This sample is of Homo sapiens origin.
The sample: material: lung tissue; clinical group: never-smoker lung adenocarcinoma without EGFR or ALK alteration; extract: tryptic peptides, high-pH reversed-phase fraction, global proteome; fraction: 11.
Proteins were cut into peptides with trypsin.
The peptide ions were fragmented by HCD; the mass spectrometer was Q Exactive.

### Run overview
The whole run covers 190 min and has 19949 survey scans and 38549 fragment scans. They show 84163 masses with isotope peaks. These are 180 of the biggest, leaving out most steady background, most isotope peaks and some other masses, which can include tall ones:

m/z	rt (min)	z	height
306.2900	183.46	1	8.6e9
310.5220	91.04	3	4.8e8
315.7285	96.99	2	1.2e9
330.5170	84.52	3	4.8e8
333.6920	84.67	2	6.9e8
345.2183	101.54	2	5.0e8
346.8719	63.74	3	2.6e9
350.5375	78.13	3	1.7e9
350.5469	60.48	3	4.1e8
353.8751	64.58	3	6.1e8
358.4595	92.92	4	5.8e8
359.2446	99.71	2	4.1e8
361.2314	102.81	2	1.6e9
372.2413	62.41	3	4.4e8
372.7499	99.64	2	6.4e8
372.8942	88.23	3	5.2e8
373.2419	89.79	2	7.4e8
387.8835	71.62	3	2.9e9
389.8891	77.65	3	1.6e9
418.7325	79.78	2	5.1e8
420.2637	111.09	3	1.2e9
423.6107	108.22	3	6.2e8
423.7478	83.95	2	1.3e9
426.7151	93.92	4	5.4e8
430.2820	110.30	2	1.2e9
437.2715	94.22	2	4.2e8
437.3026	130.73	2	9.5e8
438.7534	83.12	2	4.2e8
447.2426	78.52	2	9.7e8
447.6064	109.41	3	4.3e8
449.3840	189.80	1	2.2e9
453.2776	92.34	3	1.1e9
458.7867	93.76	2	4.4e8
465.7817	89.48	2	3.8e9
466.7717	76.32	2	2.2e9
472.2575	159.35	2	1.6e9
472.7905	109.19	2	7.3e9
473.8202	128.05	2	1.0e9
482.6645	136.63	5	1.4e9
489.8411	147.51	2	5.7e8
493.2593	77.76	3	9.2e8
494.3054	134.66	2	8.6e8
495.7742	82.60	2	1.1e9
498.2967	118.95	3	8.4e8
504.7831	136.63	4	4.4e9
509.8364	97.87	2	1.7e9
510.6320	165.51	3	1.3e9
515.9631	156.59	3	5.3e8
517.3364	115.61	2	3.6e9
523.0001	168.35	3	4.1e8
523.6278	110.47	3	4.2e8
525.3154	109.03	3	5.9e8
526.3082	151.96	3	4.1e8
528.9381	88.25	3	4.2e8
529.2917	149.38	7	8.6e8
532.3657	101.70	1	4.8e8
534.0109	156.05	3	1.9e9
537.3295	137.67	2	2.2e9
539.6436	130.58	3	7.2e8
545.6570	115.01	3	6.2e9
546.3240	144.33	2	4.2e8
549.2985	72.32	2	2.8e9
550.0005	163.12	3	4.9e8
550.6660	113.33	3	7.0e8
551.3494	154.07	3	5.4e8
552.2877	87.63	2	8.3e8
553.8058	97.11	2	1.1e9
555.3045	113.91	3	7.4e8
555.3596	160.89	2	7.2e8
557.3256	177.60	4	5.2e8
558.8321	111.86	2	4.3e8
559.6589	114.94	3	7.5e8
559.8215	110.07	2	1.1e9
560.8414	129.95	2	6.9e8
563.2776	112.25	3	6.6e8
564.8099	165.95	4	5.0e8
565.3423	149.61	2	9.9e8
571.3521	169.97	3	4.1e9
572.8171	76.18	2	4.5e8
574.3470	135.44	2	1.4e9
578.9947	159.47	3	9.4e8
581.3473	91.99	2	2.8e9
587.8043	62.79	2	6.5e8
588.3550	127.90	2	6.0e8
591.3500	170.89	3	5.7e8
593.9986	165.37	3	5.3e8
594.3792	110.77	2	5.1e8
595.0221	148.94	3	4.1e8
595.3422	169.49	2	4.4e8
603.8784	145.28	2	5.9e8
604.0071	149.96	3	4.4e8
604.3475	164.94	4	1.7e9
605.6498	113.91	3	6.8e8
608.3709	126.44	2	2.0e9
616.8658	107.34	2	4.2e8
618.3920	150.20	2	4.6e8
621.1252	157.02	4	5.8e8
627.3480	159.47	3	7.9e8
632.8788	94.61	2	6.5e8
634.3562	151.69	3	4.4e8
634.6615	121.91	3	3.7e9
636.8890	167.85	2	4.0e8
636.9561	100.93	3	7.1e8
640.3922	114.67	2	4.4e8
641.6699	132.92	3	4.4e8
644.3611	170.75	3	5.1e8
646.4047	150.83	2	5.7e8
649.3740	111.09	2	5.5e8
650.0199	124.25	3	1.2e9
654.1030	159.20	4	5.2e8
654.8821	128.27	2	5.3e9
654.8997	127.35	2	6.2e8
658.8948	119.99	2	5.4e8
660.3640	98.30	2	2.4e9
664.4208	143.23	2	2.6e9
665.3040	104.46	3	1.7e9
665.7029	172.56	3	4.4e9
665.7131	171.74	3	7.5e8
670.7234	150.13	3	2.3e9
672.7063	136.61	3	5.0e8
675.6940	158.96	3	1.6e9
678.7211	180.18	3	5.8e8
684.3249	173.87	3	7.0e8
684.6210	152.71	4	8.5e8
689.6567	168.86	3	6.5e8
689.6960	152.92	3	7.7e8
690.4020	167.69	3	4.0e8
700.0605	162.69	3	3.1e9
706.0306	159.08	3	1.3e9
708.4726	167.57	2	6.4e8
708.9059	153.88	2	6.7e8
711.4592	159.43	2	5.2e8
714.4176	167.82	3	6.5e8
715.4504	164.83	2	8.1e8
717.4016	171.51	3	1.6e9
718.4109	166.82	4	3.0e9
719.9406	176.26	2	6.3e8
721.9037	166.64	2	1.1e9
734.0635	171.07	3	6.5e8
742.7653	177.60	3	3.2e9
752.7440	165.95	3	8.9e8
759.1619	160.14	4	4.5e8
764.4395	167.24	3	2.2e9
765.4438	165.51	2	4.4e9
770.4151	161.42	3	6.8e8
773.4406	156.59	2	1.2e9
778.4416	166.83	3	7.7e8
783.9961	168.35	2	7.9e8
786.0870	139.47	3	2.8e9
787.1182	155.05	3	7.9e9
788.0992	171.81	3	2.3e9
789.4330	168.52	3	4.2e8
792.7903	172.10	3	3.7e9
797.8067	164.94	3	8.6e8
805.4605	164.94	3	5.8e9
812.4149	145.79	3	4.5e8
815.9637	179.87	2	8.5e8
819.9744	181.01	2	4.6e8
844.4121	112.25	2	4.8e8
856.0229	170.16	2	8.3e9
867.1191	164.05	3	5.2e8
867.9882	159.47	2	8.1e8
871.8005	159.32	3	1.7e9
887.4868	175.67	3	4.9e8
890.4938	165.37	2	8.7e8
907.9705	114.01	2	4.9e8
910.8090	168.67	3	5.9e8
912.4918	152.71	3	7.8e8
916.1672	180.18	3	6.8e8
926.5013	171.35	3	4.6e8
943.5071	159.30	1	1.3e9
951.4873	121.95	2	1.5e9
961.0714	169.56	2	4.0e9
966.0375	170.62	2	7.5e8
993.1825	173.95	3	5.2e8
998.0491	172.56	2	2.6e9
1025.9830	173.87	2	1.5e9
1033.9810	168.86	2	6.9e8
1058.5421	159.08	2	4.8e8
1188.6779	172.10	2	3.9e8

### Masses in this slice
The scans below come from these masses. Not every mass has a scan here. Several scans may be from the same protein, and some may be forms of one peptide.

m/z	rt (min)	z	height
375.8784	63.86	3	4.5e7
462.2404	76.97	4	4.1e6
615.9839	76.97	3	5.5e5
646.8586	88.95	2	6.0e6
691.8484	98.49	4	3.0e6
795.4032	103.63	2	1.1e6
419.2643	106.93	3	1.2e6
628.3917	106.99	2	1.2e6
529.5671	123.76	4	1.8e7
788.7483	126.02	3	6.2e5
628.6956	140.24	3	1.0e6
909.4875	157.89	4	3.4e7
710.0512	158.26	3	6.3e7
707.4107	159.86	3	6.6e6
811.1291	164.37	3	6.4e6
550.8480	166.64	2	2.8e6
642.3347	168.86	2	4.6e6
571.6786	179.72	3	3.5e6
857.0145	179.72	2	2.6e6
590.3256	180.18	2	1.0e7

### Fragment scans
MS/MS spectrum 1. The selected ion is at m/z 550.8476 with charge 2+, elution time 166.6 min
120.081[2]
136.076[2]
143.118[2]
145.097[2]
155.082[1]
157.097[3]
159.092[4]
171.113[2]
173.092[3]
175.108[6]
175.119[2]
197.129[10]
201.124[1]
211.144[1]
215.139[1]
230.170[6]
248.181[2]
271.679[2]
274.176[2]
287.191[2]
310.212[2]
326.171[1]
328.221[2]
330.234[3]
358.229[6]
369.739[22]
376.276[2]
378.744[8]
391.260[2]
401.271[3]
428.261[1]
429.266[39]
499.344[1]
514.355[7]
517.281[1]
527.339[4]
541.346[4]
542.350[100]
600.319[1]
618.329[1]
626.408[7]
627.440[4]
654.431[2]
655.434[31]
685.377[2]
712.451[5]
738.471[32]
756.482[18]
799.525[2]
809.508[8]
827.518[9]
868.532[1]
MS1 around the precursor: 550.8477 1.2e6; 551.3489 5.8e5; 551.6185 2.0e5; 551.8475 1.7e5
Marked peaks: y2 +GV = 175.11; y3 +V = 274.18; b1 +(+229.16)-G = 287.19; b2 +A = 358.23; b3 +A = 429.27; b4 +L = 542.35; b5 +I = 655.43; b6 +T = 756.48; b7 +A = 827.52; y2-H2O = 157.10; b6-H2O = 738.47; b7-H2O = 809.51; a2 = 330.23; a3 = 401.27; a4 = 514.36; a5 = 627.44; a7 = 799.53; internal AV-CO = 143.12; internal TA-CO = 145.10; internal TA-H2O = 155.08; internal AV = 171.11; internal TA = 173.09; internal IT-H2O = 197.13; internal IT = 215.14; internal LIT-H2O = 310.21; internal LIT = 328.22; whole tag = 230.17
Assignment: (+229.16)-GAALITAVGV
Probability: 99%
Lower-ranked matches: n/a

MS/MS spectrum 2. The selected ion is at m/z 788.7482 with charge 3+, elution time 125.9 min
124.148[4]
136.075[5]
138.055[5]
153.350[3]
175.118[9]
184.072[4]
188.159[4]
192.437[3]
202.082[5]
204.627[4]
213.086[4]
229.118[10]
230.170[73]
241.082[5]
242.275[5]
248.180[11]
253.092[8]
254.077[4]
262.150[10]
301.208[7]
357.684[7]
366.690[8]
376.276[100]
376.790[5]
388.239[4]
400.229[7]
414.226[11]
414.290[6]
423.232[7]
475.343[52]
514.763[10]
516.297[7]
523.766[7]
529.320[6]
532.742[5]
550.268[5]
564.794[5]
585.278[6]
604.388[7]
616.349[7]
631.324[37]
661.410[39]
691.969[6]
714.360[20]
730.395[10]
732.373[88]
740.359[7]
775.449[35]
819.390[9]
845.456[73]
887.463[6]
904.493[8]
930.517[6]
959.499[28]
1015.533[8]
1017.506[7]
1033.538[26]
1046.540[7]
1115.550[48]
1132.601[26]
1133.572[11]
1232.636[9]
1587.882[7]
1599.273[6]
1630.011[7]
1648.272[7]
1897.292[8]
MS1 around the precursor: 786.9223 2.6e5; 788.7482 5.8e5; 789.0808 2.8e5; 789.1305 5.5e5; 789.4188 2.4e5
Marked peaks: y1 +K(+229.16) = 376.28; y2 +V = 475.34; y3 +E = 604.39; y4 +G = 661.41; y5 +N = 775.45; y6 +E = 904.49; y7 +E = 1033.54; y8 +V = 1132.60; b1 +(+229.16)-A = 301.21; b2 +S = 388.24; b3 +Q = 516.30; b4 +D = 631.32; b5 +T = 732.37; b6 +I = 845.46; b7 +N = 959.50; b8 +S = 1046.54; b9 +S = 1133.57; b10 +V = 1232.64; y6-NH3 = 887.46; y7-H2O = 1015.53; b5-H2O = 714.36; b9-H2O = 1115.55; internal NS-H2O = 184.07; internal NS = 202.08; internal VE = 229.12; whole tag = 230.17
Assignment: (+229.16)-ASQDTINSSVVEENGEVK(+229.16)
Probability: 99%
Lower-ranked matches: n/a

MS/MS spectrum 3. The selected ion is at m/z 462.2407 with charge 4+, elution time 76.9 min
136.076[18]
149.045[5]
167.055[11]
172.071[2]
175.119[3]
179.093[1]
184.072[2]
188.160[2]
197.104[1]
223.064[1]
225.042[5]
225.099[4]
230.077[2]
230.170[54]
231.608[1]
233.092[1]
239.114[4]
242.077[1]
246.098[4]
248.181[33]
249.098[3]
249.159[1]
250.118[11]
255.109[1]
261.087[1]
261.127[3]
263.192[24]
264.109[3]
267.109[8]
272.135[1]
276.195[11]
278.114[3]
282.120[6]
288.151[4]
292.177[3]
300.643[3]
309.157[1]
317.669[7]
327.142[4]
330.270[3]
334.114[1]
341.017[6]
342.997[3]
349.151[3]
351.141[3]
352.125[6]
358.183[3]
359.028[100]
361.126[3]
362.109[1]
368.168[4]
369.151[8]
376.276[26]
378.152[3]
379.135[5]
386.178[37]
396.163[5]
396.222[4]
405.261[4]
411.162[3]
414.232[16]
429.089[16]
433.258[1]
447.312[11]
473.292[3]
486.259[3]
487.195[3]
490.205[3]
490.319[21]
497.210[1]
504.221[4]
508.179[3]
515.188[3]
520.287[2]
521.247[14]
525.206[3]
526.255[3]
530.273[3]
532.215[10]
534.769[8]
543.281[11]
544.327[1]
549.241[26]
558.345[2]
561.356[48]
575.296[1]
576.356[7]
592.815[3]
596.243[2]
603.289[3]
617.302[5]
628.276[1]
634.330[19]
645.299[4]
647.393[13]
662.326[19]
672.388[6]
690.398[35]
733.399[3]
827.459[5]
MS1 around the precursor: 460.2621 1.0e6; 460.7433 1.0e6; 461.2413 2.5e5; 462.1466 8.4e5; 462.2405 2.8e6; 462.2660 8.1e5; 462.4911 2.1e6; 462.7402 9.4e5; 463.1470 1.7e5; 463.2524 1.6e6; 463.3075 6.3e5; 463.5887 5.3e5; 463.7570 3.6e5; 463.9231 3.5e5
Marked peaks: y1 +K(+229.16) = 376.28; y2 +N = 490.32; y3 +A = 561.36; y4 +E = 690.40; y5 +H = 827.46; y5++ = 414.23; y7++ +GS = 486.26; y8++ +N = 543.28; y9++ +V = 592.82; b2 +ND = 230.08; b3 +R = 386.18; b4 +Y = 549.24; b5 +I = 662.33; y2-NH3 = 473.29; y3-NH3 = 544.33; y4-H2O = 672.39; y8-NH3++ = 534.77; b3-H2O = 368.17; b3-NH3 = 369.15; b4-NH3 = 532.22; b5-NH3 = 645.30; a3 = 358.18; a4 = 521.25; a5 = 634.33; internal GSH-H2O = 264.11; internal GSH = 282.12; internal NGSH = 396.16; internal GSHE = 411.16; internal RYI = 433.26; imm Y = 136.08; whole tag = 230.17
Assignment: NDRYIVNGSHEANK(+229.16)
Probability: 99%
Lower-ranked matches: n/a

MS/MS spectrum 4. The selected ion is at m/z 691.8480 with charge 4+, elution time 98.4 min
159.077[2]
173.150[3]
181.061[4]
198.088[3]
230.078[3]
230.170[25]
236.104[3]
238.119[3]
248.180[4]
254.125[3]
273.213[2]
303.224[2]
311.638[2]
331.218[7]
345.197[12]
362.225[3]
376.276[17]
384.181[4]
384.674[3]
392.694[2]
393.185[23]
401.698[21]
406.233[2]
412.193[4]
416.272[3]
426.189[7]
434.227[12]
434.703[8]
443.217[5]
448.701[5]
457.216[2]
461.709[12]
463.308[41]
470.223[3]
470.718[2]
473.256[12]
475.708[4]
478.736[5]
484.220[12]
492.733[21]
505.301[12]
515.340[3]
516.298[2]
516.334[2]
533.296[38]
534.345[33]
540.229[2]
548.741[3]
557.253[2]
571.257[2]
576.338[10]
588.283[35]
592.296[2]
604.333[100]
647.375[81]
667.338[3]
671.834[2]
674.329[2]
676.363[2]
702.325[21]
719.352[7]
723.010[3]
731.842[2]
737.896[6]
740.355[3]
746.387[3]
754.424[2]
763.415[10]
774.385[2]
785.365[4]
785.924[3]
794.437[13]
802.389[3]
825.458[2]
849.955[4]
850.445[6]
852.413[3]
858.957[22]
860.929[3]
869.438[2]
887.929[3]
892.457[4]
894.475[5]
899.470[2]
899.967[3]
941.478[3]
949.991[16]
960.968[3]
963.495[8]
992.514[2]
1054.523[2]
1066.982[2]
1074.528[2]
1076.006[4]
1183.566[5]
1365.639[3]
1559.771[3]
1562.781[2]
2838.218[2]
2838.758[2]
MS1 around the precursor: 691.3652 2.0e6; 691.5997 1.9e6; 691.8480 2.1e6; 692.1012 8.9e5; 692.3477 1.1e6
Marked peaks: y1 +K(+229.16) = 376.28; y2 +S = 463.31; y3 +A = 534.35; y5 +ND = 763.42; y6 +E = 892.46; y7 +A = 963.50; y11++ = 737.90; y12++ +L = 794.44; y13++ +E = 858.96; y14++ +A = 894.48; b1 +(+229.16)-D = 345.20; b2 +Q = 473.26; b3 +D = 588.28; b4 +N = 702.33; y3-H2O = 516.33; y5-NH3 = 746.39; y8-NH3 = 1074.53; y12-NH3++ = 785.92; y13-H2O++ = 849.96; y13-NH3++ = 850.45; y15-NH3++ = 949.99; b3-NH3 = 571.26; b5-CH4SO = 785.37; a4 = 674.33; whole tag = 230.17
Assignment: (+229.16)-DQDNM(+15.99)QAELNRLQAENDASK(+229.16)
Probability: 99%
Lower-ranked matches: n/a

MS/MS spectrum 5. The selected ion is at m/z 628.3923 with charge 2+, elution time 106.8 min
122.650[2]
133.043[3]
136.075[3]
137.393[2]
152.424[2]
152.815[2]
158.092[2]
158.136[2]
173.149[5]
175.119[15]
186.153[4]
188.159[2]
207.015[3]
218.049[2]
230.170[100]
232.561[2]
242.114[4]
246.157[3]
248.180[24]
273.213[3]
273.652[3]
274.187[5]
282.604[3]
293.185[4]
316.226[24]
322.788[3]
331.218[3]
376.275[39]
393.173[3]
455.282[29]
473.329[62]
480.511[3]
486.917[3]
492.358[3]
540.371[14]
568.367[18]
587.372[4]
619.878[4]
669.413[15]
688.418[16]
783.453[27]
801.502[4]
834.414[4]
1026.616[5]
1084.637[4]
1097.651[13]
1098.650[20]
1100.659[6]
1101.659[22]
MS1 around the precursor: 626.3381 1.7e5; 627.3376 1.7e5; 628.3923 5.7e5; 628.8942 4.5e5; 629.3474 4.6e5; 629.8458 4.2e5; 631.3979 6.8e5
Marked peaks: y1 +K(+229.16) = 376.28; y2 +P = 473.33; y3 +N = 587.37; y4 +T = 688.42; y5 +I = 801.50; b2 +(+229.16)-PQ = 455.28; b3 +I = 568.37; b4 +T = 669.41; b5 +N = 783.45; a3 = 540.37; precursor-NH3++ = 619.88; whole tag = 230.17
Assignment: (+229.16)-PQITNPK(+229.16)
Probability: 98%
Lower-ranked matches: n/a

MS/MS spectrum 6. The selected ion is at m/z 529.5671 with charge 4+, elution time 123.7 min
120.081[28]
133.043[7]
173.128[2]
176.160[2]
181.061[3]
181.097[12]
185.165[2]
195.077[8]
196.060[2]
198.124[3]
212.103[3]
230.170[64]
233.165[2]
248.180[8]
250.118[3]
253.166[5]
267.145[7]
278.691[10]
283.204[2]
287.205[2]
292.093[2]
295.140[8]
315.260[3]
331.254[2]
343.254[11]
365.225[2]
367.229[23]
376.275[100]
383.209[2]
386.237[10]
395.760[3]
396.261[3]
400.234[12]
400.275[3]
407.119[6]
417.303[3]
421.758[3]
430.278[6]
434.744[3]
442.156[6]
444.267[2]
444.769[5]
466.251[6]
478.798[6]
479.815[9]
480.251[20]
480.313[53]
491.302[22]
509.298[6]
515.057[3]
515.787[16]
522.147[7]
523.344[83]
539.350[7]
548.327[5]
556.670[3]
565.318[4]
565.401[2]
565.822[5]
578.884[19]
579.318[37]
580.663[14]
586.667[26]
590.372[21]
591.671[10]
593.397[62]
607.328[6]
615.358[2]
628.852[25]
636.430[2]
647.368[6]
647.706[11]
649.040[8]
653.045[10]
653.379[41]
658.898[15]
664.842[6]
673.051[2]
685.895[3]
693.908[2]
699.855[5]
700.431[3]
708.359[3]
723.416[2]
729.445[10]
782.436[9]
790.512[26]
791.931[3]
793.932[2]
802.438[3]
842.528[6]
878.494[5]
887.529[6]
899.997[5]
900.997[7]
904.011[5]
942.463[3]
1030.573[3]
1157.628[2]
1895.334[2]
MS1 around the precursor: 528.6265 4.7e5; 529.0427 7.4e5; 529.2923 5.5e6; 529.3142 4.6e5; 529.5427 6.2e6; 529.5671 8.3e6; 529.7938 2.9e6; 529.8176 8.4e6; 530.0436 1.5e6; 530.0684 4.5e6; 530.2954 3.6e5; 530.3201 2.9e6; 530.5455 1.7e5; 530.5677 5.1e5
Marked peaks: y1 +K(+229.16) = 376.28; y2 +D = 491.30; y3 +V = 590.37; y5++ +IR = 430.28; y6++ +V = 479.82; y8++ +VV = 578.88; y9++ +C(+57.02) = 658.90; y10++ +E = 723.42; y13+++ +GRN = 591.67; b1 +(+229.16)-I = 343.25; b2 +G = 400.28; b3++ +R = 278.69; b5++ +NE = 400.23; b6++ +C(+57.02) = 480.25; b8 +VV = 1157.63; b8++ = 579.32; b9++ +V = 628.85; b11+++ +IR = 509.30; b13+++ +VD = 580.66; y4-NH3 = 729.45; y4-NH3++ = 365.23; y5-NH3 = 842.53; y13-NH3++ = 878.49; b3-NH3 = 539.35; b5-NH3 = 782.44; b6-NH3 = 942.46; a1 = 315.26; imm C(cam) = 133.04; whole tag = 230.17
Assignment: (+229.16)-IGRNEC(+57.02)VVVIRVDK(+229.16)
Probability: 99%
Lower-ranked matches: n/a

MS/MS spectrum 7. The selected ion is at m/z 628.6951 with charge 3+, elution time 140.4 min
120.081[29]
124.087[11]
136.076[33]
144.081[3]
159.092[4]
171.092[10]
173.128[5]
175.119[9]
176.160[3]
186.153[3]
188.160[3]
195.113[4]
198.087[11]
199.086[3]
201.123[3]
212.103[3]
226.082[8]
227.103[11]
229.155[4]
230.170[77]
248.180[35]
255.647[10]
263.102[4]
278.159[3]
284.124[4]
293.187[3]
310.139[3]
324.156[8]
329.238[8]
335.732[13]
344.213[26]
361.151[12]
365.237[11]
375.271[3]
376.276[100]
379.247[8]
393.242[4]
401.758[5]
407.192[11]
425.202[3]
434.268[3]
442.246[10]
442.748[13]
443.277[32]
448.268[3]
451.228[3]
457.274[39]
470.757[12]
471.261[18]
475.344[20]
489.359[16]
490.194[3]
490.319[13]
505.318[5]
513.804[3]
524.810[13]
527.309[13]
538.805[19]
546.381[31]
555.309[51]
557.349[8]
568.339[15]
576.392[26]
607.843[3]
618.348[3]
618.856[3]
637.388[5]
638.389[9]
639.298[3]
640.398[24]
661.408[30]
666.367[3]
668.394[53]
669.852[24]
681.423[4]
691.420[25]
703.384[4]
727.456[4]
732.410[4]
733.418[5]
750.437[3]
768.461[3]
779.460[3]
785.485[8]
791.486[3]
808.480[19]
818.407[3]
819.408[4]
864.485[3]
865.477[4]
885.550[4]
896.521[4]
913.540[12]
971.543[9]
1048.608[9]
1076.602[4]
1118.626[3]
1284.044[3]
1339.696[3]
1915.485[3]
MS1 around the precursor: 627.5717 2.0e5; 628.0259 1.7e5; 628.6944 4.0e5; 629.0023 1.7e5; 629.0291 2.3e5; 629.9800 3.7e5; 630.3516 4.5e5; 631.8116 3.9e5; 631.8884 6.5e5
Marked peaks: y1 +K(+229.16) = 376.28; y2 +V = 475.34; y3 +A = 546.38; y4 +D = 661.41; y5 +F = 808.48; y6 +Y = 971.54; b2++ +(+229.16)-RA = 229.16; b3++ +Q = 293.19; b5 +LS = 785.49; b5++ = 393.24; b6 +Q = 913.54; b6++ = 457.27; b7 +Y = 1076.60; b7++ = 538.81; b9++ +FD = 669.85; b3-NH3 = 568.34; b4-NH3 = 681.42; b5-NH3 = 768.46; b6-NH3 = 896.52; b6-H2O++ = 448.27; a6 = 885.55; a7 = 1048.61; imm F = 120.08; imm Y = 136.08; whole tag = 230.17
Assignment: (+229.16)-RAQLSQYFDAVK(+229.16)
Probability: 99%
Lower-ranked matches: n/a

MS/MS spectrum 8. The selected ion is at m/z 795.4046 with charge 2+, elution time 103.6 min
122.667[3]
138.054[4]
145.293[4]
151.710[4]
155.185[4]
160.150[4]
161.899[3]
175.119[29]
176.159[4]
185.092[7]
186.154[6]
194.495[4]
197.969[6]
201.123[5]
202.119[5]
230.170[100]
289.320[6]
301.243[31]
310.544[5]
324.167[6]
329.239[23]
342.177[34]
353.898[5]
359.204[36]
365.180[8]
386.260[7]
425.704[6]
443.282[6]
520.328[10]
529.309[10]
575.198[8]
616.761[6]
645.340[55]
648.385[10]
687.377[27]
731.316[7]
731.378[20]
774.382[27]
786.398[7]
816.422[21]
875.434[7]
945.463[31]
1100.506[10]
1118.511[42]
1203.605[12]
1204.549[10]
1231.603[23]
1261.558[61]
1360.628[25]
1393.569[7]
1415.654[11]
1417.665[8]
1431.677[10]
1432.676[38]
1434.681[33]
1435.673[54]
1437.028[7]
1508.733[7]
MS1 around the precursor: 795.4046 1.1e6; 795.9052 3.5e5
Marked peaks: y1 +R = 175.12; y3 +PS = 359.20; y5 +GI = 529.31; y7 +AS = 687.38; y8 +E = 816.42; y9 +E = 945.46; y12 +GSD = 1204.55; y13 +G = 1261.56; b1 +(+229.16)-V = 329.24; b2 +G = 386.26; b3 +G = 443.28; b5 +SD = 645.34; b6 +E = 774.38; b10 = 1118.51; b11 +I = 1231.60; y3-NH3 = 342.18; b10-H2O = 1100.51; a1 = 301.24; a11 = 1203.61; precursor-H2O++ = 786.40; internal PS = 185.09; whole tag = 230.17
Assignment: (+229.16)-VGGSDEEASGIPSR
Probability: 99%
Lower-ranked matches: n/a

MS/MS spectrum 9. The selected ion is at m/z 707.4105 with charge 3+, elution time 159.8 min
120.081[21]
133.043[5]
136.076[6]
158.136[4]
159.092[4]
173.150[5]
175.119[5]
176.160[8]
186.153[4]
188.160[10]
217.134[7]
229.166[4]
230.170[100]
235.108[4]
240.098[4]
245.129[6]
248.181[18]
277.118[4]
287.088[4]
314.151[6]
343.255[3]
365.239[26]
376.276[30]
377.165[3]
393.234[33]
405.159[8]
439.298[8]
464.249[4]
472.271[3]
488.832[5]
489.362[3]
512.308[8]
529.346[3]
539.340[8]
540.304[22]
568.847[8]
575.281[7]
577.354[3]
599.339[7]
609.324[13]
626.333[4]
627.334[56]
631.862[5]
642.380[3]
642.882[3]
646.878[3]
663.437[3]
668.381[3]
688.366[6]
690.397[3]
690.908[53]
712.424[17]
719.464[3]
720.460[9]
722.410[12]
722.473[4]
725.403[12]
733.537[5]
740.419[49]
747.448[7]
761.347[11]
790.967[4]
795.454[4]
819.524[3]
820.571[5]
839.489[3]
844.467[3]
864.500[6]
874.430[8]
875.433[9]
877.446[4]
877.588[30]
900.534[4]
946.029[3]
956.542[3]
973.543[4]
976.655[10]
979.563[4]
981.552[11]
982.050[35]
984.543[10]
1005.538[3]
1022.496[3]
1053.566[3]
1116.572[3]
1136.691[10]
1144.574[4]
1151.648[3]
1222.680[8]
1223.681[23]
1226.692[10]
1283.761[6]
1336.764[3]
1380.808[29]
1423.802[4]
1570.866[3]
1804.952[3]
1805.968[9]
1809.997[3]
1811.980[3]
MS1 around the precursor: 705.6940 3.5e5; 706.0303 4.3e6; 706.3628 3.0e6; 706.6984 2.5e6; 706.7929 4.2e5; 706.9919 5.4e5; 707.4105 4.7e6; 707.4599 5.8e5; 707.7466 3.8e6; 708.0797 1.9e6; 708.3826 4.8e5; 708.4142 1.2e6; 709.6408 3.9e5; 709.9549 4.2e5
Marked peaks: y1 +K(+229.16) = 376.28; y2 +K(+229.16) = 733.54; y3 +S = 820.57; y4 +G = 877.59; y4++ = 439.30; y5 +V = 976.66; y5++ = 488.83; y6 +C(+57.02) = 1136.69; y6++ = 568.85; y7 +F = 1283.76; y7++ = 642.38; y8 +P = 1380.81; y8++ = 690.91; y9++ +L = 747.45; y10++ +S = 790.97; y11++ +F = 864.50; b1 +(+229.16)-Y = 393.23; b2 +F = 540.30; b3 +S = 627.33; b4 +L = 740.42; b6 +PF = 984.54; b7 +C(+57.02) = 1144.57; b3-H2O = 609.32; b4-H2O = 722.41; a1 = 365.24; a2 = 512.31; a3 = 599.34; a4 = 712.42; a6 = 956.54; a7 = 1116.57; internal PF-CO = 217.13; internal FS = 235.11; internal PF = 245.13; internal PFC(+57.02) = 405.16; imm F = 120.08; imm C(cam) = 133.04; imm Y = 136.08; whole tag = 230.17; y7++ isotope = 642.88
Assignment: (+229.16)-YFSLPFC(+57.02)VGSK(+229.16)K(+229.16)
Probability: 99%
Lower-ranked matches: n/a

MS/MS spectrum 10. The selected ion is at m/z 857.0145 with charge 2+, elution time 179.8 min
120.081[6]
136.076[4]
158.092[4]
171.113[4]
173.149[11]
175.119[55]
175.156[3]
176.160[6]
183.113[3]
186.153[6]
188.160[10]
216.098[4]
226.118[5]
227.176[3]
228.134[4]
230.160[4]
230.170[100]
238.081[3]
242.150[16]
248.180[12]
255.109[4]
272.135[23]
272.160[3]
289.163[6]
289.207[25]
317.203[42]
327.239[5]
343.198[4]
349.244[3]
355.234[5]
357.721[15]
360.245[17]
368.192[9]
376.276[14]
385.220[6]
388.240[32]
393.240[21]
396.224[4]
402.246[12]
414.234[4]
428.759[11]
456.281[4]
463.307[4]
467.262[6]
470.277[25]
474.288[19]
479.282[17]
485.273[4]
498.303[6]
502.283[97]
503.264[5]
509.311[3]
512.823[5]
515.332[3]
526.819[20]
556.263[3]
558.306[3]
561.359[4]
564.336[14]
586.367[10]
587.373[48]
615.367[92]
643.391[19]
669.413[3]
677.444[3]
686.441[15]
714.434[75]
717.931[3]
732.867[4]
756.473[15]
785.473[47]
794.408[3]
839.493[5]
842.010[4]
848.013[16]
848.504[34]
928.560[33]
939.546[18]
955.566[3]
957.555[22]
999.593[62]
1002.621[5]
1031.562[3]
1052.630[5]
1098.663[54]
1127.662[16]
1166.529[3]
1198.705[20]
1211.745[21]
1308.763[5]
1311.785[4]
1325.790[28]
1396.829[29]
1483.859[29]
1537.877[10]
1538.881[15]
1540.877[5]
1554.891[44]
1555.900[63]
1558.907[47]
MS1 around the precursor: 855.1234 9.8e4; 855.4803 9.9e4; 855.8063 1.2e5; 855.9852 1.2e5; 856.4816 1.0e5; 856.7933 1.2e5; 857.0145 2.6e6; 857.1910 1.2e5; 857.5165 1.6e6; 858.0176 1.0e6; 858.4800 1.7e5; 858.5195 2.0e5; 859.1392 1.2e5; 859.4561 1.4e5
Marked peaks: y1 +R = 175.12; y2 +N = 289.16; y3 +L = 402.25; y4 +I = 515.33; y5 +A = 586.37; y6 +G = 643.39; y7 +L = 756.47; y9 +AT = 928.56; y10 +A = 999.59; y11 +V = 1098.66; y12 +L = 1211.75; y13 +N = 1325.79; y14 +A = 1396.83; b1 +(+229.16)-S = 317.20; b2 +A = 388.24; b3 +N = 502.28; b4 +L = 615.37; b5 +V = 714.43; b6 +A = 785.47; b8 +AT = 957.56; b10 +LG = 1127.66; b11 +A = 1198.71; b12 +I = 1311.79; y1-NH3 = 158.09; y2-NH3 = 272.14; y3-NH3 = 385.22; y4-NH3 = 498.30; y13-NH3 = 1308.76; b8-H2O = 939.55; b9-H2O = 1052.63; a1 = 289.21; a2 = 360.25; a3 = 474.29; a4 = 587.37; a5 = 686.44; precursor-H2O++ = 848.01; precursor-NH3++ = 848.50; internal VA = 171.11; internal IL = 227.18; internal NL = 228.13; internal VAA = 242.15; internal TLG = 272.16; internal VAAT = 343.20; internal LVAA = 355.23; whole tag = 230.17
Assignment: (+229.16)-SANLVAATLGAILNR
Probability: 99%
Lower-ranked matches: n/a

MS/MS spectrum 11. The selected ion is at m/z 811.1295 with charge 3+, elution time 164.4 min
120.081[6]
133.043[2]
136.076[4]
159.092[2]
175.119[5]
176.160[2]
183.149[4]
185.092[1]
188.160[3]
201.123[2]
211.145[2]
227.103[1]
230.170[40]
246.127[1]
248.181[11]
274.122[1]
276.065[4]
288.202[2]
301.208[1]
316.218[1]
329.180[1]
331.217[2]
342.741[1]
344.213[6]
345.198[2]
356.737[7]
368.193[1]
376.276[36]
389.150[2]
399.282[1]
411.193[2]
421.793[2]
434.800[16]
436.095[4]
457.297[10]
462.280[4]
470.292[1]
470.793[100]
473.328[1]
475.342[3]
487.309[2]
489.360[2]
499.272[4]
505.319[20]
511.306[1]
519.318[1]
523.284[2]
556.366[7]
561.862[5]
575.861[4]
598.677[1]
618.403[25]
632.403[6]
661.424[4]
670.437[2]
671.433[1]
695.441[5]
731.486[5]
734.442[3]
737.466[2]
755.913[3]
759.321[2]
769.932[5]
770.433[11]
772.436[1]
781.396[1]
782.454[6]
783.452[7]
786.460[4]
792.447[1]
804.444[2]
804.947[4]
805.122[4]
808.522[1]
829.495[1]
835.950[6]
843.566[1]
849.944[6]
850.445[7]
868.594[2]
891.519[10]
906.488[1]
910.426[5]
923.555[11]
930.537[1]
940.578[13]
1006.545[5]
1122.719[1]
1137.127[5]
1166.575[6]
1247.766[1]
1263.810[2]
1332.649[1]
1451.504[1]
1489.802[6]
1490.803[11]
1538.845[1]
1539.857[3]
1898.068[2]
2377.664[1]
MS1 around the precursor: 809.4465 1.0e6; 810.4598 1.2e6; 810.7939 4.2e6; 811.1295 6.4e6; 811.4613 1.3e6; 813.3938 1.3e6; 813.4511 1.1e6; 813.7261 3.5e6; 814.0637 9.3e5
Marked peaks: y1 +K(+229.16) = 376.28; y2 +E = 505.32; y3 +L = 618.40; y4 +I = 731.49; y5 +C(+57.02) = 891.52; y6 +D = 1006.55; y7 +C(+57.02) = 1166.58; y10 +PIL = 1489.80; b1 +(+229.16)-N = 344.21; b2 +L = 457.30; b3 +V = 556.37; b4++ +R = 356.74; b6 +LD = 940.58; b6++ = 470.79; b7++ +P = 519.32; b8++ +I = 575.86; b9 +L = 1263.81; b9++ = 632.40; b11 +C(+57.02)D = 1538.85; b11++ = 769.93; b12++ +C(+57.02) = 849.94; b13++ +I = 906.49; y2-H2O = 487.31; y12-H2O++ = 850.45; b4-NH3 = 695.44; b5-NH3 = 808.52; b6-NH3 = 923.56; b6-NH3++ = 462.28; a1 = 316.22; internal PI-CO = 183.15; internal PI = 211.15; internal LC(+57.02)-CO = 246.13; internal LC(+57.02) = 274.12; internal C(+57.02)D = 276.07; internal LC(+57.02)D = 389.15; internal C(+57.02)DC(+57.02) = 436.10; internal PILC(+57.02)DC(+57.02) = 759.32; imm C(cam) = 133.04; whole tag = 230.17; b11++ isotope = 770.43; y10 isotope = 1490.80; b11 isotope = 1539.86
Assignment: (+229.16)-NLVRLDPILC(+57.02)DC(+57.02)ILEK(+229.16) with an M+2 precursor
Probability: 99%
Lower-ranked matches: n/a

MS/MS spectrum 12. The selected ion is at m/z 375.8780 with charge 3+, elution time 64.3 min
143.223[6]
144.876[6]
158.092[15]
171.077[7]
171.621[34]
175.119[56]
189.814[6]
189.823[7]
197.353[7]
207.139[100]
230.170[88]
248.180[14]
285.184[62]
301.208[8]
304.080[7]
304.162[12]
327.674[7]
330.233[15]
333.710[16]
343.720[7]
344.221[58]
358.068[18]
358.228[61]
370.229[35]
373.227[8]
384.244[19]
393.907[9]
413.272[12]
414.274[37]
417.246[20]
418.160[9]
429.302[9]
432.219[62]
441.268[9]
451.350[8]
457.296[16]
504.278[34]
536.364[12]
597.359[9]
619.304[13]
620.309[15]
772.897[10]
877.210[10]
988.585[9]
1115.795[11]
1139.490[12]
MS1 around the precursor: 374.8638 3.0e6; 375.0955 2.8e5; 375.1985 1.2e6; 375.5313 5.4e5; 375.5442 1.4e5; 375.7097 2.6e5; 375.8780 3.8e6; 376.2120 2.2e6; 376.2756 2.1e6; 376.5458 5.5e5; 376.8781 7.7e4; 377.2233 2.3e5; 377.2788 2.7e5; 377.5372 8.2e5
Marked peaks: none made
Assignment: none found

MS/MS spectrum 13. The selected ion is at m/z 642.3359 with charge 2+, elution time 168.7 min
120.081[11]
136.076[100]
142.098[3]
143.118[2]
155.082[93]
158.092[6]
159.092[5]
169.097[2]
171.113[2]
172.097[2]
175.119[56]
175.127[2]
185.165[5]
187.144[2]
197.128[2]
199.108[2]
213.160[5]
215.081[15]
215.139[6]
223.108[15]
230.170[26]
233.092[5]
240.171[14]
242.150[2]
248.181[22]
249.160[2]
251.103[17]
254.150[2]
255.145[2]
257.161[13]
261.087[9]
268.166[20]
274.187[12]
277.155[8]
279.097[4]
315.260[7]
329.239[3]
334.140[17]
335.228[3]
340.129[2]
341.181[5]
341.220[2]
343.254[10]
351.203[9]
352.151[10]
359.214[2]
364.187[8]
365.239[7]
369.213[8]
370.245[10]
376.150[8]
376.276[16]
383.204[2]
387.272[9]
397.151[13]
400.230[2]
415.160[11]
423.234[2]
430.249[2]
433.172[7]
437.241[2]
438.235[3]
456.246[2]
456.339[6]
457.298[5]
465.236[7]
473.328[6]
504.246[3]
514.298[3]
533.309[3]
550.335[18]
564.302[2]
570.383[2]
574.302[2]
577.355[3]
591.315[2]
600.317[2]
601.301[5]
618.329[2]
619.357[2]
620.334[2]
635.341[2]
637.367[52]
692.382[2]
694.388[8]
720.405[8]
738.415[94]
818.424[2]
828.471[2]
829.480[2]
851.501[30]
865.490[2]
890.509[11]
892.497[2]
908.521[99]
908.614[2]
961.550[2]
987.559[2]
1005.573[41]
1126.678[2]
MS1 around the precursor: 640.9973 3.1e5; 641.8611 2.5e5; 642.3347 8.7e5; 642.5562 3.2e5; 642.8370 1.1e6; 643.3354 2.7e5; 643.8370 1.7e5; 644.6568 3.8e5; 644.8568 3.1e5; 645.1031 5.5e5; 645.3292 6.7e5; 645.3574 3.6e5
Marked peaks: none made
Assignment: unidentified

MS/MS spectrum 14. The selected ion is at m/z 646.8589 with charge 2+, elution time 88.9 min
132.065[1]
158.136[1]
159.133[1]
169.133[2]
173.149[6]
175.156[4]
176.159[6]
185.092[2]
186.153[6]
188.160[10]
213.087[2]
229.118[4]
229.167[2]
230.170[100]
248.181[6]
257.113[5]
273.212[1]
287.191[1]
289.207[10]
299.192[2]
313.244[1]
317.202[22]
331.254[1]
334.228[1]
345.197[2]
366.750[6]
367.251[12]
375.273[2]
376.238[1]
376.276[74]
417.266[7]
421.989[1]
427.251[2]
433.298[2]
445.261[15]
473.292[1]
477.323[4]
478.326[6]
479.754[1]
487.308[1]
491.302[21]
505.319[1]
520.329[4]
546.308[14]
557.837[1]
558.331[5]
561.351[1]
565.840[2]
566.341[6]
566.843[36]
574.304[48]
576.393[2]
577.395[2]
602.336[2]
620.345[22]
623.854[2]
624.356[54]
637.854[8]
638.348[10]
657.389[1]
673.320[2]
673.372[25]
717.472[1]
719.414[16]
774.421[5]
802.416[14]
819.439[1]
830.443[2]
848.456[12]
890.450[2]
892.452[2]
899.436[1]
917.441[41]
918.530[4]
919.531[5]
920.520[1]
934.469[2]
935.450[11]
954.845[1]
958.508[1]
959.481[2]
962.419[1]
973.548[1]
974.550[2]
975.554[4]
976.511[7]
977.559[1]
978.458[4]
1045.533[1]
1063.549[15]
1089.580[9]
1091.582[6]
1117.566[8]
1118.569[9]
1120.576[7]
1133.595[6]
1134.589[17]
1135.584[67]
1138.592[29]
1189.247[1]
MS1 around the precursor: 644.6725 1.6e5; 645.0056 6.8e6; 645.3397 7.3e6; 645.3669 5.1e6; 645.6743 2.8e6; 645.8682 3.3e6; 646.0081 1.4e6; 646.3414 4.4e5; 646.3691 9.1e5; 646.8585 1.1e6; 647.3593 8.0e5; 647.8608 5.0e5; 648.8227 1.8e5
Marked peaks: y1 +K(+229.16) = 376.28; y2 +D = 491.30; y3 +E = 620.35; y4 +V = 719.41; y5 +E = 848.46; y6 +Q = 976.51; b1 +(+229.16)-S = 317.20; b2 +Q = 445.26; b3 +E = 574.30; b4 +V = 673.37; b5 +E = 802.42; b6 +D = 917.44; y2-H2O = 473.29; y3-H2O = 602.34; y5-H2O = 830.44; y6-H2O = 958.51; y6-NH3 = 959.48; y6-H2O++ = 479.75; b2-H2O = 427.25; b6-H2O = 899.44; a1 = 289.21; a2 = 417.27; a3 = 546.31; a5 = 774.42; precursor-H2O++ = 637.85; precursor-NH3++ = 638.35; internal EV = 229.12; whole tag = 230.17
Assignment: (+229.16)-SQEVEDK(+229.16)
Probability: 99%
Lower-ranked matches: n/a

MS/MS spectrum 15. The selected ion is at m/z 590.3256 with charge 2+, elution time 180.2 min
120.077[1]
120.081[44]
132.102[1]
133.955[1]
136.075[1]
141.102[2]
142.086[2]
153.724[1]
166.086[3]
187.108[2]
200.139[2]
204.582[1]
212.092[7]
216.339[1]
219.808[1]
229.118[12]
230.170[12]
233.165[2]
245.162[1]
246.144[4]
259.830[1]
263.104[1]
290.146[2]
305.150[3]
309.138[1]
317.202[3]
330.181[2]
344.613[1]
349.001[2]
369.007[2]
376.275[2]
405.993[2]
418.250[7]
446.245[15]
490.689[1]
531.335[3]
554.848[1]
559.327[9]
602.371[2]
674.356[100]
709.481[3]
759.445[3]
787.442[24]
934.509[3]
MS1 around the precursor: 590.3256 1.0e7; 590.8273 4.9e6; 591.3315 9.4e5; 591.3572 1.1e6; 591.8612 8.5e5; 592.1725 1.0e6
Marked peaks: none made
Assignment: no reliable match

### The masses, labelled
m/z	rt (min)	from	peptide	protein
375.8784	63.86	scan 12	unlabelled	-
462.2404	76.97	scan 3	NDRYIVNGSHEANK(+229.16)	EIF5
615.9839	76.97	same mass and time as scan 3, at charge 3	NDRYIVNGSHEANK(+229.16)	EIF5
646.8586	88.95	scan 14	(+229.16)-SQEVEDK(+229.16)	KIF5B (or a close relative)
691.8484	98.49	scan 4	(+229.16)-DQDNM(+15.99)QAELNRLQAENDASK(+229.16)	KIF5B
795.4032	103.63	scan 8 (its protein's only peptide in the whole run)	(+229.16)-VGGSDEEASGIPSR	PPAN (rests on one peptide)
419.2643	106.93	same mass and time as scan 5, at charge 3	(+229.16)-PQITNPK(+229.16)	WBP11
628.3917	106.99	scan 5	(+229.16)-PQITNPK(+229.16)	WBP11
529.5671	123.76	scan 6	(+229.16)-IGRNEC(+57.02)VVVIRVDK(+229.16)	EIF2S1
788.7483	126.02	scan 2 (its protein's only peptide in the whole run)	(+229.16)-ASQDTINSSVVEENGEVK(+229.16)	PRDM2 (rests on one peptide)
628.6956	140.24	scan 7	(+229.16)-RAQLSQYFDAVK(+229.16)	WBP11
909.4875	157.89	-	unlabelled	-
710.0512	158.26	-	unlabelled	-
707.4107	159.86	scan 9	(+229.16)-YFSLPFC(+57.02)VGSK(+229.16)K(+229.16)	TM9SF3
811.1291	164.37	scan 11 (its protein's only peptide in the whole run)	(+229.16)-NLVRLDPILC(+57.02)DC(+57.02)ILEK(+229.16) with an M+2 precursor	EIF2D (rests on one peptide)
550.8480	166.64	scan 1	(+229.16)-GAALITAVGV	HK1
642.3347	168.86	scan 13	unlabelled	-
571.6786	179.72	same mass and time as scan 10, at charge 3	(+229.16)-SANLVAATLGAILNR	HK1
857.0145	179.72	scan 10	(+229.16)-SANLVAATLGAILNR	HK1
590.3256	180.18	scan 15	unlabelled	-

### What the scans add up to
- Scans 1 and 10: 2 peptides of Hexokinase-1 (HK1, P19367). These scans cover residues 382-396 and 900-909 of its 917 residues.
- Scans 4 and 14: 2 peptides of Kinesin-1 heavy chain (KIF5B, P33176). These scans cover residues 466-485 and 506-512 of its 963 residues. 1 of the peptides could also come from a close relative.
- Scans 5 and 7: 2 peptides of WW domain-binding protein 11 (WBP11, Q9Y2W2). These scans cover residues 118-129 and 566-572 of its 641 residues.